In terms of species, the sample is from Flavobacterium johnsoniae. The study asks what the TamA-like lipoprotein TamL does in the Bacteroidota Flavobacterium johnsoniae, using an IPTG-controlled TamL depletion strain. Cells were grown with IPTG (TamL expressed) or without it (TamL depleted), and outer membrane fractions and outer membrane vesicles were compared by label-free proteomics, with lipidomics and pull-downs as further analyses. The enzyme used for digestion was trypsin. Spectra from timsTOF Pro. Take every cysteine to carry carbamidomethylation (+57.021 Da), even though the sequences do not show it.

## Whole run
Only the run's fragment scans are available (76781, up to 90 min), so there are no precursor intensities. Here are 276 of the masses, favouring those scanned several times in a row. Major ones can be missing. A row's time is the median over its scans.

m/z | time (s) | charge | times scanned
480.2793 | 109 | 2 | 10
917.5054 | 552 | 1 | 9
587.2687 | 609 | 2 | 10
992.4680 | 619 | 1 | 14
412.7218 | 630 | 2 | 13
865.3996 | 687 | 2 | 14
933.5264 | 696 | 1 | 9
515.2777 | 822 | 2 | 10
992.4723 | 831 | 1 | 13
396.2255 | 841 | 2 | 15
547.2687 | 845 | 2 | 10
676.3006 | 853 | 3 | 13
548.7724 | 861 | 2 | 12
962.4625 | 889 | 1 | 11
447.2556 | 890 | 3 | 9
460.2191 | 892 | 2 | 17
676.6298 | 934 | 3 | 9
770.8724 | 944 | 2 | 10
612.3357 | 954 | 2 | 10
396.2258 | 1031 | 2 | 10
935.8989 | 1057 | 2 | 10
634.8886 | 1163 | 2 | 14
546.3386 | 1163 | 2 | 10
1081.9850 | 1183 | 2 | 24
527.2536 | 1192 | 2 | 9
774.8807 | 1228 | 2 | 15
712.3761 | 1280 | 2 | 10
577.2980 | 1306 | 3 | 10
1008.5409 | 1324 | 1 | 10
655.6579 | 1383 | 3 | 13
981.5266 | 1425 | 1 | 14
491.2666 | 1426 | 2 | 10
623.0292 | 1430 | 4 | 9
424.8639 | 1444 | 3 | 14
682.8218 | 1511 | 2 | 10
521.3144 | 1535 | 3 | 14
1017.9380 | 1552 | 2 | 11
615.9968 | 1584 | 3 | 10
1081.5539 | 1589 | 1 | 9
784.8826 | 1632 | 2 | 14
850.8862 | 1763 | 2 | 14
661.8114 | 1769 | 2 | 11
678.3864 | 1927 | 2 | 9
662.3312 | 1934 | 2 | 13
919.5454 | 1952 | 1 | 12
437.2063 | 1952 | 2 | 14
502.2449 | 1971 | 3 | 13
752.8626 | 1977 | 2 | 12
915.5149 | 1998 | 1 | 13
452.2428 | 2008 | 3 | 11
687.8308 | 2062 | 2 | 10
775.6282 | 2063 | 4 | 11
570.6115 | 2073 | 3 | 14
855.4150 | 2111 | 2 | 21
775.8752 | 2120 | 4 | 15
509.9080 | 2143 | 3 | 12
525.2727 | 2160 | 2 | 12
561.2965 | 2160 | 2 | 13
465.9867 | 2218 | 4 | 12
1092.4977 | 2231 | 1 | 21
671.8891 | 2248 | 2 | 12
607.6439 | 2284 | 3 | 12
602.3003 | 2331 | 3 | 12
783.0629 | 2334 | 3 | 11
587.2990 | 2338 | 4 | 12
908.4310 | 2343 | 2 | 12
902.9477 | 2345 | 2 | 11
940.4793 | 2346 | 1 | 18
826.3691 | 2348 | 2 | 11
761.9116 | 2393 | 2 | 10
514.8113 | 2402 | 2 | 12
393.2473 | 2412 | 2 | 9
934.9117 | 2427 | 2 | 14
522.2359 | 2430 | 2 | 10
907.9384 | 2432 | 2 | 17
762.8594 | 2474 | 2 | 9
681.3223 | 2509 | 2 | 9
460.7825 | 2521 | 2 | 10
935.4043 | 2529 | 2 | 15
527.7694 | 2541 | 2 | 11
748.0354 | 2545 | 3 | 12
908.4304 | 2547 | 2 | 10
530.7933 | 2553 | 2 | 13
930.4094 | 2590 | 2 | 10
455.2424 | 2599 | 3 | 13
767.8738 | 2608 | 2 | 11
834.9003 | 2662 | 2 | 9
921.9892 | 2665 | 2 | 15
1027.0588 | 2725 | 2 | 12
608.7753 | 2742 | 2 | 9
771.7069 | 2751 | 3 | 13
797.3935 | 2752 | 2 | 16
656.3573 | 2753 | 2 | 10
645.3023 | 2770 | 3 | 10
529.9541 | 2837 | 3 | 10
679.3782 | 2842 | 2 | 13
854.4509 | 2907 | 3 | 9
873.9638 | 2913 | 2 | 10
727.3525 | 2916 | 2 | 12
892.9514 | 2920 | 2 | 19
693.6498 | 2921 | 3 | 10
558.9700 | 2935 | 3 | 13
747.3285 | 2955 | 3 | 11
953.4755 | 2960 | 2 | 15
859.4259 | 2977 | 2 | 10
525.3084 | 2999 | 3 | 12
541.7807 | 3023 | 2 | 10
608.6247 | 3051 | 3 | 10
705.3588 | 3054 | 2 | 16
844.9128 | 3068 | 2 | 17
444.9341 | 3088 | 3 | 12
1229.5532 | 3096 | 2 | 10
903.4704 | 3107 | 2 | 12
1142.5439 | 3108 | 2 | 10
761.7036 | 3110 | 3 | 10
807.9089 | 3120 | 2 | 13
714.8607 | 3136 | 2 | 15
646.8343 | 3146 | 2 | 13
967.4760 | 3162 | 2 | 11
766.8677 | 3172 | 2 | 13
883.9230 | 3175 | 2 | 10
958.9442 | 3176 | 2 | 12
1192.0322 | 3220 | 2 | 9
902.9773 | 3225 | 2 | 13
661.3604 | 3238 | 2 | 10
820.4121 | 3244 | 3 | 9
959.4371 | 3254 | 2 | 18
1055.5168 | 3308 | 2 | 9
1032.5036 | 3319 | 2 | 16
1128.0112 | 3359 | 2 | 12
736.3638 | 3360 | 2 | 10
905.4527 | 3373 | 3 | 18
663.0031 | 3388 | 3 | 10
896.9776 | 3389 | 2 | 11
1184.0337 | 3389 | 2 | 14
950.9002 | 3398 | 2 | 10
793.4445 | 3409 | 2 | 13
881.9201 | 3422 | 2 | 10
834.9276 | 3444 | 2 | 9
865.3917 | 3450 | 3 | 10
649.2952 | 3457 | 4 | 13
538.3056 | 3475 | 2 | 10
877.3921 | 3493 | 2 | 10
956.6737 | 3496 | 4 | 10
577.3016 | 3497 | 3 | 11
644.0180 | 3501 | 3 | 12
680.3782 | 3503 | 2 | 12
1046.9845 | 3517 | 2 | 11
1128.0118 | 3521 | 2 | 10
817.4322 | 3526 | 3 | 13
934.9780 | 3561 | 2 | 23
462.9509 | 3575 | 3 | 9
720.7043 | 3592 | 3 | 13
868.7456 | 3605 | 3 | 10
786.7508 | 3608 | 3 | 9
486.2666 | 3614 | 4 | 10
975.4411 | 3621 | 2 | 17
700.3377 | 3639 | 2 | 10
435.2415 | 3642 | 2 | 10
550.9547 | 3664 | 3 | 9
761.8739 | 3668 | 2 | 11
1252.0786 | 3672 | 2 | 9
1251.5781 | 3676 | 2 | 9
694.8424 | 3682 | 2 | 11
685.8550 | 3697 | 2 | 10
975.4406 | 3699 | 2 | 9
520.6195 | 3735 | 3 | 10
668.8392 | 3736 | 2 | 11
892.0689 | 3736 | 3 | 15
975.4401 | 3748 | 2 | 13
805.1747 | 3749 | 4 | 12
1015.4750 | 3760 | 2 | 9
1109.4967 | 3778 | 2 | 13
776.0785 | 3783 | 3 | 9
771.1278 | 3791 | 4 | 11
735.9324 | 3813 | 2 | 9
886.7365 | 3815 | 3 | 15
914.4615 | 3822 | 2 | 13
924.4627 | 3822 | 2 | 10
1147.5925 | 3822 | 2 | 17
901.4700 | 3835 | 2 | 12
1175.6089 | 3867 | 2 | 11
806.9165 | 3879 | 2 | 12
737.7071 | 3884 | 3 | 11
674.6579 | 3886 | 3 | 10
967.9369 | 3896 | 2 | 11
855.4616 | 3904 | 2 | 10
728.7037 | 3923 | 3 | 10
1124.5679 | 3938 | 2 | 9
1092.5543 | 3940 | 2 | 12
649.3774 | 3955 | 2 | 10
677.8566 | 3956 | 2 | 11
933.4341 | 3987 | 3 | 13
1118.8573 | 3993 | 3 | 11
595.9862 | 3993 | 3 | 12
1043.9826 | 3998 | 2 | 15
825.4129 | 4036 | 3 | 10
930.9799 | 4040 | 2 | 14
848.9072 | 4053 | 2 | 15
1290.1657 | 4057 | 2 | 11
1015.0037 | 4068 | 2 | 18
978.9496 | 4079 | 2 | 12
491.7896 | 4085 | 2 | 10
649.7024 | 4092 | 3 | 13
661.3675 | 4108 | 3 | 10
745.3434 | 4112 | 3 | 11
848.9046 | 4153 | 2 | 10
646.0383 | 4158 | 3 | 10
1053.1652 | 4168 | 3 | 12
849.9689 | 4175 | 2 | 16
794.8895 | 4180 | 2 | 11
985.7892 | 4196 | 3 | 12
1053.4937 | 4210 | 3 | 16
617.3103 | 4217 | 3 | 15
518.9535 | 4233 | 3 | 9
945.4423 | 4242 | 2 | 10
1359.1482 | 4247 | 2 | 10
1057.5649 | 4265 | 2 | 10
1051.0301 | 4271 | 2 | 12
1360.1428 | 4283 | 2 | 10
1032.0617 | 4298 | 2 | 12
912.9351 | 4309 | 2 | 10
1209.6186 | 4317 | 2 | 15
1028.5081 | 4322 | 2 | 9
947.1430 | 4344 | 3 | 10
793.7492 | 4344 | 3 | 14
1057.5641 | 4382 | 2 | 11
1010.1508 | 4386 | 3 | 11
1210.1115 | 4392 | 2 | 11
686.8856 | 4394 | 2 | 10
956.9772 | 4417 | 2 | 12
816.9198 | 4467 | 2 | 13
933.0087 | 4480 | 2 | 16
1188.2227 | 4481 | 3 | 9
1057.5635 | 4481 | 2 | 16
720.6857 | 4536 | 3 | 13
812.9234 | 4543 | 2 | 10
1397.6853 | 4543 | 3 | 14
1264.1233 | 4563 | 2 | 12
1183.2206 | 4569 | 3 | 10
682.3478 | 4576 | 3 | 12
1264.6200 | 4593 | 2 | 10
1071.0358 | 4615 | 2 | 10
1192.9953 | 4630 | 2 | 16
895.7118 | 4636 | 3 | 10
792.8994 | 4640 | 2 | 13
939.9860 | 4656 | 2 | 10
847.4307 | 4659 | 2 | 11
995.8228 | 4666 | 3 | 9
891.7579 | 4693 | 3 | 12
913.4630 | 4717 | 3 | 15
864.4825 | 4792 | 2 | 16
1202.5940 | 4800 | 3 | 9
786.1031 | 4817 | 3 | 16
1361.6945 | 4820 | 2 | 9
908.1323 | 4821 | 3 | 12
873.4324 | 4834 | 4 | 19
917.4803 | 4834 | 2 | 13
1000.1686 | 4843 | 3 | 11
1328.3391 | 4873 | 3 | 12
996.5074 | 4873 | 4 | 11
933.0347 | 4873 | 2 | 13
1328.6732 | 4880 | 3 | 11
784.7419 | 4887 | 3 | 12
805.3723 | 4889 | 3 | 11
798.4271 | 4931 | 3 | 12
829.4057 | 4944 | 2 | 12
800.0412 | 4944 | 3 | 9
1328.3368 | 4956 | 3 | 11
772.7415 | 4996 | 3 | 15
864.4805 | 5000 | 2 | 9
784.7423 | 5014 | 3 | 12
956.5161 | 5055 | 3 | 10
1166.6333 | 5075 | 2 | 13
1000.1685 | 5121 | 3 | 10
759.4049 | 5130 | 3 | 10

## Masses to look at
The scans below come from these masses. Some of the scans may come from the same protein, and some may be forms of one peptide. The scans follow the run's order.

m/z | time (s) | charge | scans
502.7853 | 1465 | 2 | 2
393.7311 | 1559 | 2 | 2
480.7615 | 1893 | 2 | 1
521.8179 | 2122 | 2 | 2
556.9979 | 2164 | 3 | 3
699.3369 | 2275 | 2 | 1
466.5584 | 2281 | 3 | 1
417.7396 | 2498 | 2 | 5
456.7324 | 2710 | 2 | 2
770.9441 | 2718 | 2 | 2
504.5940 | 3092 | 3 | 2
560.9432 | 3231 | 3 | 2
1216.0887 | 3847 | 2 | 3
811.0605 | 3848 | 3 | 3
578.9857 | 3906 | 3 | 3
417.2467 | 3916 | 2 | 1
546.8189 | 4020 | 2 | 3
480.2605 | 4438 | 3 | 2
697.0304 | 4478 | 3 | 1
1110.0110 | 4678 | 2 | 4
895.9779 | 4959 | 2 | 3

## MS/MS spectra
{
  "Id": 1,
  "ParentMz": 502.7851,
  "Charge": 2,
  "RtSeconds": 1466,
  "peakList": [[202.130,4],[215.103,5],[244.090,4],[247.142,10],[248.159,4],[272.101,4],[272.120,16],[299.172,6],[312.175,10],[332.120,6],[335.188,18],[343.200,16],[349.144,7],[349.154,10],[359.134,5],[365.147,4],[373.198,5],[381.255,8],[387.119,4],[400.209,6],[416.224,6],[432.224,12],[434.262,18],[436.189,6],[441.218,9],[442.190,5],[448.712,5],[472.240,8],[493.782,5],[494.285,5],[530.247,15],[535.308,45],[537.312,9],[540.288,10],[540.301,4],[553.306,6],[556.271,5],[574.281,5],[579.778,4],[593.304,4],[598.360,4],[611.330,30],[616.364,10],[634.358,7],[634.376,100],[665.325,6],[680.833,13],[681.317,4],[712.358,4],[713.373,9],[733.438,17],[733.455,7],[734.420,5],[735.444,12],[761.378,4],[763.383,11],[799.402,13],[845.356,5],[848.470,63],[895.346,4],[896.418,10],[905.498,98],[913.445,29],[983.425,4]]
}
Peak annotations:
- y2 +TK, 248.159
- y3 +S, 335.188
- y4 +V, 434.262
- y5 +T, 535.308
- y6 +V, 634.376
- y7 +V, 733.438
- y8 +D, 848.470
- y9 +G, 905.498
- b3 +VGD, 272.120
- y6-H2O, 616.364
- y8-NH3++, 416.224
- b6-H2O, 553.306
- p-H2O++, 493.782
- internal DV, 215.103
- p-H2O++ iso1, 494.285
What it could be:
- VGDVVTVSTK (confident, 99%)
Probably mixed in: FVNAYNSTAVEHR (3+, m/z 503.25): b2 247.142, y2 312.175, b4 432.224, y3 441.218, y4 540.288, y7 799.402, y8 913.445

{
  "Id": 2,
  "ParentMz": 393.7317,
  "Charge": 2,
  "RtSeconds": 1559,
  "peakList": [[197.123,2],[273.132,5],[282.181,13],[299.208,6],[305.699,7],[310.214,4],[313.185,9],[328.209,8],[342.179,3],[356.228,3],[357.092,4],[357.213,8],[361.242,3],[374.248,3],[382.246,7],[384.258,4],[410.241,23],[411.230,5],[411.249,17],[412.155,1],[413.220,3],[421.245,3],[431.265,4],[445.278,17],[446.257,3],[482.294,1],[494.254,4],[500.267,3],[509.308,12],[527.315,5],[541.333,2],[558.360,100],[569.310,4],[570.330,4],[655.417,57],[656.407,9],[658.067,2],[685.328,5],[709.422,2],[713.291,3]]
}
Peak annotations:
- y4, 445.278
- y5 +L, 558.360
- y6 +P, 655.417
- y6++, 328.209
- b3 +MPL, 342.179
- b4 +A, 413.220
- y3-H2O, 356.228
- y3-NH3, 357.213
- y5-NH3, 541.333
- internal PLA, 282.181
- internal LAQ, 313.185
- internal PLAQ, 410.241
- internal PLAQV, 509.308
What it could be:
- MPLAQVK (confident, 99%)

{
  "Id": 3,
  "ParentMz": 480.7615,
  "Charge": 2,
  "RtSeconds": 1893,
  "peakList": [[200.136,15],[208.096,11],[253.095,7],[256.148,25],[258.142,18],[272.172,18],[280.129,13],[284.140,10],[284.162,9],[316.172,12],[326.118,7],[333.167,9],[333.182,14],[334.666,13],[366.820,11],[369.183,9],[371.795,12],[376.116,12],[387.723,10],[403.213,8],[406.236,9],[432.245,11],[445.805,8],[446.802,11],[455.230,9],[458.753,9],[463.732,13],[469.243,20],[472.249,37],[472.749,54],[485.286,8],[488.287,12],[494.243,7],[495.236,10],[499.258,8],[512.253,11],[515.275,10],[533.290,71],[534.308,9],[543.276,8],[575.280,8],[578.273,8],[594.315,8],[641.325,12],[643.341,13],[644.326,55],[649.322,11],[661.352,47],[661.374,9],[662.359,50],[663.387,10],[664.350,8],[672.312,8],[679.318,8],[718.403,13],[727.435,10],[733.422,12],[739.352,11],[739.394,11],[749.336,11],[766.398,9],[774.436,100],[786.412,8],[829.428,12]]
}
Peak annotations:
- y3 +GEK, 333.182
- y4 +V, 432.245
- y5 +T, 533.290
- y6 +Q, 661.352
- y7 +L, 774.436
- y7++, 387.723
- y2-H2O, 258.142
- y5-H2O, 515.275
- y6-H2O, 643.341
- y6-NH3, 644.326
- b4-NH3, 512.253
- a2, 272.172
- p-NH3++, 472.249
What it could be:
- WLQTVGEK (confident, 99%)

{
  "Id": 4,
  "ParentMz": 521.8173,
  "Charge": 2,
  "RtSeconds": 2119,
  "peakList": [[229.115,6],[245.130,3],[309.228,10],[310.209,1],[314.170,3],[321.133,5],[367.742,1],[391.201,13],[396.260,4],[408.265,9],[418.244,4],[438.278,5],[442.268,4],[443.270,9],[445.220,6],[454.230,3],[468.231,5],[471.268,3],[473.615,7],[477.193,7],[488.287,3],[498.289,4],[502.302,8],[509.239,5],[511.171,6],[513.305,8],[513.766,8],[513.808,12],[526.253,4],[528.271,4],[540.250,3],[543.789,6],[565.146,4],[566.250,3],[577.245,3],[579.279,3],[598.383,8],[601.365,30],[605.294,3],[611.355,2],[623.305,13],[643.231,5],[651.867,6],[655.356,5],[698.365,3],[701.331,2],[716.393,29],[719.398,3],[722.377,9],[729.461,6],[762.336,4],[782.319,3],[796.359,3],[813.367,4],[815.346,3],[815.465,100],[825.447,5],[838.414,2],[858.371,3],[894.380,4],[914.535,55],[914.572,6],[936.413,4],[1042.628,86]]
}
Peak annotations:
- y4, 488.287
- y5 +L, 601.365
- y6 +D, 716.393
- y7 +V, 815.465
- y8 +V, 914.535
- b4, 442.268
- b3-H2O, 309.228
- b3-NH3, 310.209
- p-NH3++, 513.305
- p, 1042.628
- internal VVD, 314.170
What it could be:
- KVVDLALER (confident, 99%)

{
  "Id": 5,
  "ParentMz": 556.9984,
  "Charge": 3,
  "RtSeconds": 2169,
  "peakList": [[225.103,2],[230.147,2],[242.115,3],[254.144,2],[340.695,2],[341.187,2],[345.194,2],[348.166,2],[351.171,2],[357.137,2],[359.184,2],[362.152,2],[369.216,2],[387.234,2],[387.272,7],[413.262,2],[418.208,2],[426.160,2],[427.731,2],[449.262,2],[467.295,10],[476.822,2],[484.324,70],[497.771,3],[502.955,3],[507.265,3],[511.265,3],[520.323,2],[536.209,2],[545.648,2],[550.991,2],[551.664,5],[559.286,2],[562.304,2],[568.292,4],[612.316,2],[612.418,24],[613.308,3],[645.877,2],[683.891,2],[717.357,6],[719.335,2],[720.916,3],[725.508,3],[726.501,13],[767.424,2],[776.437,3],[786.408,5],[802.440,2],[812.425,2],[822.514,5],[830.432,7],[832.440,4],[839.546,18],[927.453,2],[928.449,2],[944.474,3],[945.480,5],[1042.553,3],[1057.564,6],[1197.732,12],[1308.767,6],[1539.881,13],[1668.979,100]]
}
Peak annotations:
- y3 +IVR, 387.272
- y4 +P, 484.324
- y5 +K, 612.418
- y6 +L, 725.508
- y7 +N, 839.546
- y8++ +I, 476.822
- y11 +GTS, 1197.732
- b2 +KT, 230.147
- b7, 717.357
- b7++, 359.184
- b8 +I, 830.432
- b9 +N, 944.474
- b10 +L, 1057.564
- y4-NH3, 467.295
- y7-NH3, 822.514
- y12-NH3, 1308.767
- b5-H2O, 511.265
- b6-H2O, 612.316
- b8-H2O, 812.425
- b9-NH3, 927.453
- a8, 802.440
- p-H2O+++, 550.991
- p, 1668.979
- b9-NH3 iso1, 928.449
What it could be:
- KTNQGTSINLKPIVR (confident, 99%)

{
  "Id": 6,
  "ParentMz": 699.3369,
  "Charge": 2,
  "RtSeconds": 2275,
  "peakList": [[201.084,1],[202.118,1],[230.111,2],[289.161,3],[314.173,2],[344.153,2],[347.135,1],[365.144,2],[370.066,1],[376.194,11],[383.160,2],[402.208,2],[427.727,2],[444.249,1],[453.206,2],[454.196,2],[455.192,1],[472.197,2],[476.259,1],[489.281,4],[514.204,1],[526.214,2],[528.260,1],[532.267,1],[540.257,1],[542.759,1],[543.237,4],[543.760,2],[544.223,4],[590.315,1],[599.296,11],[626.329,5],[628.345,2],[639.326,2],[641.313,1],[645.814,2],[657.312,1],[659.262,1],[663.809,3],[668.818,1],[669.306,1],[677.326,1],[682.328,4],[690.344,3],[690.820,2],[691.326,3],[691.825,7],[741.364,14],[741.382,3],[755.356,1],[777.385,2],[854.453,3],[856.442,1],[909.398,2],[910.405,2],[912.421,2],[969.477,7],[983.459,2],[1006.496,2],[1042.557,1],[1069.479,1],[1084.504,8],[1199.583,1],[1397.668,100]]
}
Peak annotations:
- y2 +NR, 289.161
- y3 +S, 376.194
- y4 +L, 489.281
- y5 +H, 626.329
- y6 +D, 741.364
- y7 +I, 854.453
- y7++, 427.727
- y8 +D, 969.477
- y9 +D, 1084.504
- y9++, 542.759
- y10++ +I, 599.296
- y11++ +E, 663.809
- b2 +AE, 201.084
- b3 +I, 314.173
- b5 +DD, 544.223
- b6 +I, 657.312
- b8 +DH, 909.398
- b8++, 455.192
- b5-H2O, 526.214
- p-H2O++, 690.344
- p-NH3++, 690.820
- p, 1397.668
- internal DHLS, 453.206
- b8 iso1, 910.405
What it could be:
- AEIDDIDHLSNR (confident, 99%)

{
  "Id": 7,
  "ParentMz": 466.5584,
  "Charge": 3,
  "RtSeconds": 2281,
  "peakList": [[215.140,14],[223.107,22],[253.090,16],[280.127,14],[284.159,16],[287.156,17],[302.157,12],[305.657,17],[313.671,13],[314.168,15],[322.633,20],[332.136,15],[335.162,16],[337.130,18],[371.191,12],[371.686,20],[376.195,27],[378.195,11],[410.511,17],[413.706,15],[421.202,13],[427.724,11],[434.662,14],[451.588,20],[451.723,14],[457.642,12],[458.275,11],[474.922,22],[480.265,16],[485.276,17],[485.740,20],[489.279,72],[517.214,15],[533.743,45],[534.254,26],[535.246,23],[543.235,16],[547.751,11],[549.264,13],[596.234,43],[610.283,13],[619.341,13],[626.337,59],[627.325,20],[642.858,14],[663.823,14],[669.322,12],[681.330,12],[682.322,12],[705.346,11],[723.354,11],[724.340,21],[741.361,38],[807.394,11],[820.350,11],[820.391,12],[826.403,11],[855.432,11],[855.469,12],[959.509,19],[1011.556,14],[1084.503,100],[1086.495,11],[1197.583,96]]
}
Same neutral mass as scan 6, at another charge and at about the same time. The peaks in common include that scan's b3, y3, y4, y5, y6, y7++, y9 and y11++.
Peak annotations:
- y3 +SNR, 376.195
- y4 +L, 489.279
- y5 +H, 626.337
- y5++, 313.671
- y6 +D, 741.361
- y6++, 371.191
- y7++ +I, 427.724
- y9 +DD, 1084.503
- y10 +I, 1197.583
- y11++ +E, 663.823
- b3 +AEI, 314.168
- y6-H2O, 723.354
- y6-NH3, 724.340
- y9-H2O++, 533.743
What it could be:
- AEIDDIDHLSNR (confident, 99%)

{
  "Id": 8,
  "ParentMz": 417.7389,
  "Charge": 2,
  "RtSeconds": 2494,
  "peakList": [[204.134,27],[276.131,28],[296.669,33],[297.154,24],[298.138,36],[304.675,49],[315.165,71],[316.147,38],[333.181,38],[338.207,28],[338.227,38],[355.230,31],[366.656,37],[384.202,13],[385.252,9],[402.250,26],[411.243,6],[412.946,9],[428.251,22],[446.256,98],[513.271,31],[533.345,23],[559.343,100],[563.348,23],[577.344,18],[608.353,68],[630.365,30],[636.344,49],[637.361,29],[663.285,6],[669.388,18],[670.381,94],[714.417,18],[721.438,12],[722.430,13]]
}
Peak annotations:
- y2 +GK, 204.134
- y3 +E, 333.181
- y4 +I, 446.256
- y5 +L, 559.343
- b2 +FQ, 276.131
- y3-H2O, 315.165
- y3-NH3, 316.147
- y4-H2O, 428.251
- y6-H2O, 669.388
- y6-NH3, 670.381
- internal QLI, 355.230
What it could be:
- FQLIEGK (probable, 95%)

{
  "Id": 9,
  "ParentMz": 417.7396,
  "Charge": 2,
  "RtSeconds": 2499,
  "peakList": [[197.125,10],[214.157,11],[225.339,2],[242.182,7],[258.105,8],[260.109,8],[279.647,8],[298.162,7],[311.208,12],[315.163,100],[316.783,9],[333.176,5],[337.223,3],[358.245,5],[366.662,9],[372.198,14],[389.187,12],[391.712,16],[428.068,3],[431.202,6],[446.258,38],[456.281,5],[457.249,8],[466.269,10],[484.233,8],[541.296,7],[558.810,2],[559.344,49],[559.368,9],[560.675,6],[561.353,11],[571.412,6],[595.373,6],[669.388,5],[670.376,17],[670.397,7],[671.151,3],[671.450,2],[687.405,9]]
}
The same precursor as scan 8 and at about the same time. Recurring here: that scan's y3, y4 and y5.
Peak annotations:
- y3 +EGK, 333.176
- y4 +I, 446.258
- y5 +L, 559.344
- y6 +Q, 687.405
- y3-H2O, 315.163
- y6-H2O, 669.388
- y6-NH3, 670.376
- b3-NH3, 372.198
What it could be:
- FQLIEGK (probable, 95%)

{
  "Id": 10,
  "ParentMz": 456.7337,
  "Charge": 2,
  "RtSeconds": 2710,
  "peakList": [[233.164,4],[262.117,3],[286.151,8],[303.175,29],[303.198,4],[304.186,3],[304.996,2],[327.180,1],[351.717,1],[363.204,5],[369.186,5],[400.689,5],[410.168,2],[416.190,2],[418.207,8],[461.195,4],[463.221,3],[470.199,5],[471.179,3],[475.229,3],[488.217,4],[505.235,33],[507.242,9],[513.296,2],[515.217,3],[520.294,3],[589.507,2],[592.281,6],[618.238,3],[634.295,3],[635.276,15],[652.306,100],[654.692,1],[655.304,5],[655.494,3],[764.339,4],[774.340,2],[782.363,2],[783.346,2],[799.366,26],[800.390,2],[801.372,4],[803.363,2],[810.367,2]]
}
Peak annotations:
- y2 +QR, 303.175
- y3 +D, 418.207
- y4 +S, 505.235
- y5 +F, 652.306
- y6 +F, 799.366
- y2-NH3, 286.151
- y4-NH3, 488.217
- y5-H2O, 634.295
- y5-NH3, 635.276
- b5-H2O, 592.281
- a2, 233.164
What it could be:
- LFFSDQR (confident, 99%)

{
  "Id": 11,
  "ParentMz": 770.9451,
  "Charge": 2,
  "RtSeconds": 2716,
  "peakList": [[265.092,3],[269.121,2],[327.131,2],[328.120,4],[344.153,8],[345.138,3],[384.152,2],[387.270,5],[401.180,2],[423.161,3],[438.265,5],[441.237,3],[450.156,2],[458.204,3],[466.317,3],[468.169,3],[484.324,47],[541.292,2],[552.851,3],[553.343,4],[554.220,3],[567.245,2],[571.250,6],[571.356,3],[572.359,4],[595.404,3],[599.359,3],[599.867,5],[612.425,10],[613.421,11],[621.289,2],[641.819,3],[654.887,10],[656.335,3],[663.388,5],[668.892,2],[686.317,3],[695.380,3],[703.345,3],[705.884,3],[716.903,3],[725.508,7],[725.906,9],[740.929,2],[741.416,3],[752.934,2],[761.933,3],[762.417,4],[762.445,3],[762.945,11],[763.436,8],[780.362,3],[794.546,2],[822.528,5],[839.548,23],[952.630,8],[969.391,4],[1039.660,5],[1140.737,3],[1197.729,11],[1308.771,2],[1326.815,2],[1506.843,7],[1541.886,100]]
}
Compared with scan 5, the neutral mass is about 128.10 Da lighter. The peaks in common include that scan's y3, y4, y5, y6, y7 and y11.
Peak annotations:
- y3 +IVR, 387.270
- y4 +P, 484.324
- y5 +K, 612.425
- y6 +L, 725.508
- y7 +N, 839.548
- y8 +I, 952.630
- y9 +S, 1039.660
- y11 +GT, 1197.729
- y11++, 599.359
- y12++ +Q, 663.388
- b3 +TNQ, 344.153
- b4 +G, 401.180
- y5-NH3, 595.404
- y7-NH3, 822.528
- y12-NH3, 1308.771
- y12-NH3++, 654.887
- b3-NH3, 327.131
- b4-NH3, 384.152
- b6-H2O, 571.250
- p-H2O++, 761.933
- p-NH3++, 762.417
What it could be:
- TNQGTSINLKPIVR (confident, 99%)

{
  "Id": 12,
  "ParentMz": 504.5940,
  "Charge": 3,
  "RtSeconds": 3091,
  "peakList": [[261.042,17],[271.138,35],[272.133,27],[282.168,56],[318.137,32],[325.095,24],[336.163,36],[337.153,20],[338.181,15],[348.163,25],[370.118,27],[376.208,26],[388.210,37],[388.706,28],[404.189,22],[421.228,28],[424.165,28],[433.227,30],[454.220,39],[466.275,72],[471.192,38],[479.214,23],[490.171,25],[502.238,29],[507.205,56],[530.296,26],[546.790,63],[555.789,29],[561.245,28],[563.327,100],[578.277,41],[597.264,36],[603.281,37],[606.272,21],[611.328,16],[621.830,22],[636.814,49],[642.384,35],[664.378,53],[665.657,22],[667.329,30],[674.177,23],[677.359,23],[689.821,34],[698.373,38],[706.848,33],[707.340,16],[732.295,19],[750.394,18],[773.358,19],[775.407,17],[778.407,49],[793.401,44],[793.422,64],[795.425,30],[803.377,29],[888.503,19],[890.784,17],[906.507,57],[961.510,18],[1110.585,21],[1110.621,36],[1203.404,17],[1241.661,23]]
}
Peak annotations:
- y3 +YRK, 466.275
- y4 +P, 563.327
- y4++, 282.168
- y5 +T, 664.378
- y6 +E, 793.422
- y7 +I, 906.507
- y9 +GF, 1110.585
- y12++ +NGM, 706.848
- b3 +VNG, 271.138
- b6 +MGF, 606.272
- y6-H2O, 775.407
- y6-H2O++, 388.210
- y6-NH3++, 388.706
- y7-H2O, 888.503
- y9-H2O++, 546.790
- a6, 578.277
What it could be:
- VNGMGFIETPYRK (confident, 99%)

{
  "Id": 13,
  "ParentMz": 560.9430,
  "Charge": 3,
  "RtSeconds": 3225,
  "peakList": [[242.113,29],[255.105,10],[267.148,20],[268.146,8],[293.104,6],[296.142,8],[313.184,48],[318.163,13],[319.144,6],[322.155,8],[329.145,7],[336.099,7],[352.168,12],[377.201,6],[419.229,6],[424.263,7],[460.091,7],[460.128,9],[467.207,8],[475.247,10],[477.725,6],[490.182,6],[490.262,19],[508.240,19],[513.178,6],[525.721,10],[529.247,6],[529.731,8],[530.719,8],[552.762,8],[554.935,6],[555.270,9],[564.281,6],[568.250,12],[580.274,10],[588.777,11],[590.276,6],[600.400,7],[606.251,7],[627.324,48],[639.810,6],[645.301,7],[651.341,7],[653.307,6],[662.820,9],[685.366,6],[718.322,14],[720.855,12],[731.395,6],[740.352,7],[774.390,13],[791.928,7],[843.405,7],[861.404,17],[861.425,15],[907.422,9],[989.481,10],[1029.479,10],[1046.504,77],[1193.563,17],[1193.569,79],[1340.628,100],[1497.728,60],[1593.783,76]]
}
Peak annotations:
- y4, 419.229
- y5 +A, 490.262
- y6 +H, 627.324
- y7 +F, 774.390
- y8 +S, 861.425
- y9 +Q, 989.481
- y10 +G, 1046.504
- y11 +F, 1193.569
- y12 +F, 1340.628
- y15 +PGV, 1593.783
- b3 +SPG, 242.113
- b9, 907.422
- y8-H2O, 843.405
- y10-NH3, 1029.479
- y11-NH3++, 588.777
- y14-NH3++, 740.352
- p-H2O+++, 554.935
- p-NH3+++, 555.270
- internal FFG, 352.168
What it could be:
- SPGVFFGQSFHANGTK (confident, 99%)

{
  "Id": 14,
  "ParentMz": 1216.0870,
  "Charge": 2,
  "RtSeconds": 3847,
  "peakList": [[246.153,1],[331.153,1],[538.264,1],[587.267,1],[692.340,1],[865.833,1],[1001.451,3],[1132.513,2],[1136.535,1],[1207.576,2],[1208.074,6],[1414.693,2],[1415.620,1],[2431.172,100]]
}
Peak annotations:
- y2 +AR, 246.153
- b5, 587.267
- b10, 1132.513
- b9-NH3, 1001.451
- p-NH3++, 1207.576
- p, 2431.172
- p-NH3++ iso1, 1208.074
What it could be:
- QQMAQFGQVNPSDEEVQGIVAR (possible, 60%)
- another sequence or form (possible, 40%)

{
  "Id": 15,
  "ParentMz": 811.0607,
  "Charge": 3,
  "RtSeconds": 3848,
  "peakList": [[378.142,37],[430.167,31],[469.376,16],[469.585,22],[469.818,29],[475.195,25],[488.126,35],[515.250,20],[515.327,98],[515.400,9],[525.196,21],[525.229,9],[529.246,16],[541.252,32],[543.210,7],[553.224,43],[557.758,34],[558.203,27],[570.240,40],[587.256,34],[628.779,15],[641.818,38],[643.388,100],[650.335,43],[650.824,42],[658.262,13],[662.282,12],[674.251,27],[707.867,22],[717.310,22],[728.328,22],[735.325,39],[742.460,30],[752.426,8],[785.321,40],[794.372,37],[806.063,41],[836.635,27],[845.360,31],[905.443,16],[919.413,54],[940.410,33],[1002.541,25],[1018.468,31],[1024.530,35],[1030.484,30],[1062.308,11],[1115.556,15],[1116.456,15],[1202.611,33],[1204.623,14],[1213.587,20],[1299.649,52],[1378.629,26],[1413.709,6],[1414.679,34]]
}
Peak annotations:
- y5, 515.327
- y6 +Q, 643.388
- y7 +V, 742.460
- y10 +DEE, 1115.556
- y11 +S, 1202.611
- y12 +P, 1299.649
- y12++, 650.335
- y13 +N, 1413.709
- b5, 587.256
- b8 +FGQ, 919.413
- b9 +V, 1018.468
- y12-NH3++, 641.818
- b5-NH3, 570.240
- b6-NH3, 717.310
- internal PSDEE, 558.203
What it could be:
- QQMAQFGQVNPSDEEVQGIVAR (probable, 90%)

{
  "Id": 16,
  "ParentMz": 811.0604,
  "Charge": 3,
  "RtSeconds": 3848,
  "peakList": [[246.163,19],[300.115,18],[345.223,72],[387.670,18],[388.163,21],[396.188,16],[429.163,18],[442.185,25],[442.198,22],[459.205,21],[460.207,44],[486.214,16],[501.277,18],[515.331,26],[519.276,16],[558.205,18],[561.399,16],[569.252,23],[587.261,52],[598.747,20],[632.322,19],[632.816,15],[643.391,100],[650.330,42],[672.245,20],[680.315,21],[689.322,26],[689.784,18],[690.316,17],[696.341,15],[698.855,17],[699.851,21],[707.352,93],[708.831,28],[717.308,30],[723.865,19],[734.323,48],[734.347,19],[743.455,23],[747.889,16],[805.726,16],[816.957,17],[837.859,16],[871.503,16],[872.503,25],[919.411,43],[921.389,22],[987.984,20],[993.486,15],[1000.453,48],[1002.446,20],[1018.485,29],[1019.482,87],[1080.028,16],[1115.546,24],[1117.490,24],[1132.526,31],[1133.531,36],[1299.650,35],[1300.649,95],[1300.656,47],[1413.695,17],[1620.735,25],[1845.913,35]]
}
The same precursor as scan 15 and at about the same time. Shared peaks include scan 15's b5, b8, b9, y5, y6, y12, y12++ and y13.
Peak annotations:
- y3 +VAR, 345.223
- y5 +GI, 515.331
- y6 +Q, 643.391
- y8 +EV, 871.503
- y12, 1299.650
- y12++, 650.330
- y13 +N, 1413.695
- y13++, 707.352
- b3 +QQM, 388.163
- b4 +A, 459.205
- b5 +Q, 587.261
- b6 +F, 734.323
- b8 +GQ, 919.411
- b9 +V, 1018.485
- b10 +N, 1132.526
- y14-H2O++, 747.889
- b5-H2O, 569.252
- b6-NH3, 717.308
- b9-H2O, 1000.453
- internal PSDE, 429.163
- internal PSDEE, 558.205
- b10 iso1, 1133.531
- y12 iso1, 1300.656
What it could be:
- QQMAQFGQVNPSDEEVQGIVAR (confident, 99%)

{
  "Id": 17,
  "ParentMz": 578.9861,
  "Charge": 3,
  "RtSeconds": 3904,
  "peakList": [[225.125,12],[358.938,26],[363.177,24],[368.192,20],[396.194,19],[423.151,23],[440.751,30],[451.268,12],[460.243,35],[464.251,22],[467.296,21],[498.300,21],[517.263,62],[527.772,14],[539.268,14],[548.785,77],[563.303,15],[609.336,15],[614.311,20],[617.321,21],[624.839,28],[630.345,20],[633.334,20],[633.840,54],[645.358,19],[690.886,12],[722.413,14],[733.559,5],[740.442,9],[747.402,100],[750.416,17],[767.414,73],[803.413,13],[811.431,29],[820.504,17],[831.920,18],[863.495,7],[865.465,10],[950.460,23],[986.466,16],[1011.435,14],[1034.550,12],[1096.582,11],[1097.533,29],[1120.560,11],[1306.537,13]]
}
Peak annotations:
- y4, 460.243
- y5 +G, 517.263
- y6 +L, 630.345
- y7 +H, 767.414
- y8++ +I, 440.751
- y10 +TD, 1096.582
- y10++, 548.785
- y12++ +GI, 633.840
- y14++ +NL, 747.402
- y15++ +Q, 811.431
- b7, 740.442
- y12-H2O++, 624.839
- b2-NH3, 225.125
- b4-H2O, 451.268
- b7-H2O, 722.413
What it could be:
- LQNLGITDIHLGTPDK (confident, 99%)

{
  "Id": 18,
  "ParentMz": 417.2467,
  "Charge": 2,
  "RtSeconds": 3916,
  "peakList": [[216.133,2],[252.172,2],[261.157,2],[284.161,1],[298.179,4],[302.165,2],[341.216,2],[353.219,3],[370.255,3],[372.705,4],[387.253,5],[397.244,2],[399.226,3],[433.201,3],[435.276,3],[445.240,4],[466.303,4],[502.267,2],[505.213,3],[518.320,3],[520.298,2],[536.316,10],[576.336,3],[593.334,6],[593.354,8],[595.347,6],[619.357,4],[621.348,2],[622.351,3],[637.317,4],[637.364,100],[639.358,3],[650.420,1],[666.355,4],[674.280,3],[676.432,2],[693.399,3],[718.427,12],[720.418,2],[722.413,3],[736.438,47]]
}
Peak annotations:
- y3 +LFR, 435.276
- y4 +T, 536.316
- y5 +T, 637.364
- y6 +V, 736.438
- b3 +PVT, 298.179
- b4 +T, 399.226
- y5-H2O, 619.357
- y6-H2O, 718.427
What it could be:
- PVTTLFR (probable, 95%)

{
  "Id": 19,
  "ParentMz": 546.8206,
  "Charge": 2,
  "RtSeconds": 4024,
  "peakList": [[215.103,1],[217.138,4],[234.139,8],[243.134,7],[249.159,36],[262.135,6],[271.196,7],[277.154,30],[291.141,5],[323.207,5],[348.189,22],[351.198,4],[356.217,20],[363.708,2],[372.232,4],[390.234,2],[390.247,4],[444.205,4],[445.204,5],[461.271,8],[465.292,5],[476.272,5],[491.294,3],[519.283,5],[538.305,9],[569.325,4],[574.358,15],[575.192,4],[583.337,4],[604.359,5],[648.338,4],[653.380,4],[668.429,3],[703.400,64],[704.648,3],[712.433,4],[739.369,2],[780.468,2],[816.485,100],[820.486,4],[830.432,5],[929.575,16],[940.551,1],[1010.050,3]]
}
Peak annotations:
- y3 +NSK, 348.189
- y4 +I, 461.271
- y5 +L, 574.358
- y6 +E, 703.400
- y7 +I, 816.485
- y8 +L, 929.575
- y8++, 465.292
- b2 +YL, 277.154
- b3 +I, 390.234
- b4 +E, 519.283
- b3-H2O, 372.232
- a2, 249.159
- p-NH3++, 538.305
- internal IE, 243.134
- internal LIE, 356.217
What it could be:
- YLIELINSK (confident, 99%)

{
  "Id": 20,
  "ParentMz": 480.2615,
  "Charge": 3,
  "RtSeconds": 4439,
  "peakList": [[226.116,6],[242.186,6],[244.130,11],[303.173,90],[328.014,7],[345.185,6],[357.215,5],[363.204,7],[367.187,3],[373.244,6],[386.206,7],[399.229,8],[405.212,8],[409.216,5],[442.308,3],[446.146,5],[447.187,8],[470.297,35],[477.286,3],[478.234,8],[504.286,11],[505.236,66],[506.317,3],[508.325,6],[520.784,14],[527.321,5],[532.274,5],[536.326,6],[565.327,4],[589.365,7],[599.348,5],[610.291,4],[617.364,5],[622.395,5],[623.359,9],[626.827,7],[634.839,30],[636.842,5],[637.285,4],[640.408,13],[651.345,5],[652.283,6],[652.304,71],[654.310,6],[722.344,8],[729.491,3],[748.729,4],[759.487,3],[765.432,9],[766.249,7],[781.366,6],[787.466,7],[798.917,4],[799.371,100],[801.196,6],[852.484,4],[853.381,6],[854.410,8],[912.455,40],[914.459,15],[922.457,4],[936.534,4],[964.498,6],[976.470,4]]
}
Relative to scan 10, the neutral mass is about 526.31 Da heavier. Shared peaks include scan 10's y2, y4, y5 and y6.
Peak annotations:
- y2 +QR, 303.173
- y4 +SD, 505.236
- y5 +F, 652.304
- y6 +F, 799.371
- y7 +L, 912.455
- y8++ +K, 520.784
- y10++ +ID, 634.839
- b4, 399.229
- b5 +K, 527.321
- b6 +L, 640.408
- b7 +F, 787.466
- y6-H2O, 781.366
- b6-H2O, 622.395
- internal KL, 242.186
- internal DK, 244.130
- internal IDK, 357.215
- internal IIDK, 470.297
- internal KLFF, 536.326
What it could be:
- GIIDKLFFSDQR (confident, 99%)

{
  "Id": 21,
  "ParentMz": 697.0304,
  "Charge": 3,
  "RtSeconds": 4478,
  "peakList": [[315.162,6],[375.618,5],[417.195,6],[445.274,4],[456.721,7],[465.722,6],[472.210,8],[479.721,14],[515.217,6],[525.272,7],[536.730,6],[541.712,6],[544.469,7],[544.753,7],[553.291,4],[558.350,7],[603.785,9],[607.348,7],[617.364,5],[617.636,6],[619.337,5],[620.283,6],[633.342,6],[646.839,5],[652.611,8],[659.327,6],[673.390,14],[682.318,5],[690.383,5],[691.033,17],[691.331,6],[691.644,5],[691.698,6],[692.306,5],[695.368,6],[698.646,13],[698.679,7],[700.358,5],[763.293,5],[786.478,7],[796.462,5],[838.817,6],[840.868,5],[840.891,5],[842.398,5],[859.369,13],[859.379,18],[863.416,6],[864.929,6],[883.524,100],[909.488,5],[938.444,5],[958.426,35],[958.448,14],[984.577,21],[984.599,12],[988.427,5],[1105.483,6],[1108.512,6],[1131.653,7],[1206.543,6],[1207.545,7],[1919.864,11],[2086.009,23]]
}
Peak annotations:
- y4, 445.274
- y5 +L, 558.350
- y6 +D, 673.390
- y7 +I, 786.478
- y8 +P, 883.524
- y9 +T, 984.577
- y10 +F, 1131.653
- b7, 859.369
- b8 +V, 958.448
- b8++, 479.721
- b10 +FT, 1206.543
- b10++, 603.785
- y3-NH3, 315.162
- y11-NH3++, 607.348
- b9-NH3++, 544.753
- p-H2O+++, 691.033
- b10 iso1, 1207.545
What it could be:
- MNVRDNEVFTPIDLINAK (probable, 90%)

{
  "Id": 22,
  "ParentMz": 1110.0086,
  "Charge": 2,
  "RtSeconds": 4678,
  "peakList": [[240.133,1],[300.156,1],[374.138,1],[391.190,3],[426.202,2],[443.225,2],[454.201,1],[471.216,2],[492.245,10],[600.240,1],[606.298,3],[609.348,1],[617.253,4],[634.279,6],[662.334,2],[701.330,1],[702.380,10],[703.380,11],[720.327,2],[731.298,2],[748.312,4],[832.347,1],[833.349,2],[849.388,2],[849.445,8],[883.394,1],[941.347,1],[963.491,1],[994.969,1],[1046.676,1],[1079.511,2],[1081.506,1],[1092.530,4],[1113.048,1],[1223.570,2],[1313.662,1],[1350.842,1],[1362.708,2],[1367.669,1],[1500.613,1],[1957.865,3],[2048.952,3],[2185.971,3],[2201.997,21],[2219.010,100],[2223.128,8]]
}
Peak annotations:
- y3 +DTR, 391.190
- y4 +T, 492.245
- y6 +PI, 702.380
- y7 +F, 849.445
- y8 +N, 963.491
- y9 +E, 1092.530
- y10 +M, 1223.570
- y18++, 1081.506
- b5, 471.216
- b6 +Y, 634.279
- b7 +N, 748.312
- b8 +T, 849.388
- b5-NH3, 454.201
- b6-NH3, 617.253
- b7-NH3, 731.298
- b8-NH3, 832.347
- b13-NH3, 1500.613
- a5, 443.225
- a7, 720.327
- p, 2219.010
- internal EGL, 300.156
What it could be:
- GNEGLYNTFMENFPITDTR (confident, 99%)

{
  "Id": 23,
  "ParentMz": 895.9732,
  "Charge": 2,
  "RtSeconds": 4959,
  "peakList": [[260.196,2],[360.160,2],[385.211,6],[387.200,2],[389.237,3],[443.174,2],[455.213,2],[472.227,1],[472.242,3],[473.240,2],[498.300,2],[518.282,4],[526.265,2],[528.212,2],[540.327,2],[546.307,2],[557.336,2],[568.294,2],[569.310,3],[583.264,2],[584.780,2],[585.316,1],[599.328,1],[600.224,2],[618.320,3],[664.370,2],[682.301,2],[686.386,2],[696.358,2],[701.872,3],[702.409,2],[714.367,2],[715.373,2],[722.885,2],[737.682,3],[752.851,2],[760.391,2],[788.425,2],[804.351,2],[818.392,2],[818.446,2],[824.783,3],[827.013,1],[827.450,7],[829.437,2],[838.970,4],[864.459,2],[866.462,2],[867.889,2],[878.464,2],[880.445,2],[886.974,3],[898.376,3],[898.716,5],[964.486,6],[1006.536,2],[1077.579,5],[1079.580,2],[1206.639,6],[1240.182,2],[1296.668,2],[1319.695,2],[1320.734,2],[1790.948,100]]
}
Peak annotations:
- y2 +IK, 260.196
- y3 +E, 389.237
- y4 +E, 518.282
- y6 +LA, 702.409
- y8 +FD, 964.486
- y9 +I, 1077.579
- y10 +E, 1206.639
- y11 +L, 1319.695
- b4, 472.242
- b5 +L, 585.316
- b6 +E, 714.367
- b7 +I, 827.450
- b12++, 701.872
- b4-NH3, 455.213
- b5-NH3, 568.294
- b6-H2O, 696.358
- p-H2O++, 886.974
- p, 1790.948
What it could be:
- DKDILEIFDLAEEIK (confident, 99%)

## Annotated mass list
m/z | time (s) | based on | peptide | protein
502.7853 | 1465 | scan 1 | VGDVVTVSTK | Trigger factor, N-terminal domain protein (A5FJ86)
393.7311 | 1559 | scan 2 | MPLAQVK | Trigger factor, N-terminal domain protein (A5FJ86)
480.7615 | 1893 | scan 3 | WLQTVGEK | Trigger factor, N-terminal domain protein (A5FJ86)
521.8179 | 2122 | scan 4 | KVVDLALER | Trigger factor, N-terminal domain protein (A5FJ86)
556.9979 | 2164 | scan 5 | KTNQGTSINLKPIVR | rpoB
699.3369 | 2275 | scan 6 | AEIDDIDHLSNR | rpoB
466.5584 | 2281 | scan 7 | AEIDDIDHLSNR | rpoB
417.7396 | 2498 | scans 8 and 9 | FQLIEGK | Trigger factor, N-terminal domain protein (A5FJ86)
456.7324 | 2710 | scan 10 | LFFSDQR | rpoB
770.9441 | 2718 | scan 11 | TNQGTSINLKPIVR | rpoB
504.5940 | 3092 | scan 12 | VNGMGFIETPYRK | rpoB
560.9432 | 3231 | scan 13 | SPGVFFGQSFHANGTK | rpoB
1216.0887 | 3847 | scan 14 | QQMAQFGQVNPSDEEVQGIVAR (uncertain) | Trigger factor, N-terminal domain protein (A5FJ86), if the peptide is right
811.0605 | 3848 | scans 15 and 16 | QQMAQFGQVNPSDEEVQGIVAR | Trigger factor, N-terminal domain protein (A5FJ86)
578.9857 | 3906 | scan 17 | LQNLGITDIHLGTPDK | 3-deoxy-D-manno-octulosonate 8-phosphate phosphatase (KDO 8-P phosphatase) (A0A1M5SK92)
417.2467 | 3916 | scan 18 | PVTTLFR | rpoB
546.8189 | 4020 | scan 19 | YLIELINSK | rpoB
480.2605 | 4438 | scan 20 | GIIDKLFFSDQR | rpoB
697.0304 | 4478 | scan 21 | MNVRDNEVFTPIDLINAK | rpoB
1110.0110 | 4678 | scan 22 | GNEGLYNTFMENFPITDTR | rpoB
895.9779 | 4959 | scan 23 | DKDILEIFDLAEEIK | rpoB

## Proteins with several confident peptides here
- Scans 1, 2, 3, 4, 8, 9, 15 and 16: 6 peptides of Trigger factor, N-terminal domain protein (Fjoh_1701, A5FJ86). These scans cover residues 36-42, 69-77, 200-209, 315-322, 342-348 and 372-393 of its 440 residues. Scan 14 may belong here too.
- Scans 5, 6, 7, 10, 11, 12, 13, 18, 19, 20, 21, 22 and 23: 12 peptides of DNA-directed RNA polymerase subunit beta (rpoB, A5FIJ3). These scans cover residues 45-63, 149-164, 199-205, 212-226, 343-354, 391-411, 439-456, 541-553 and 723-737 of its 1270 residues.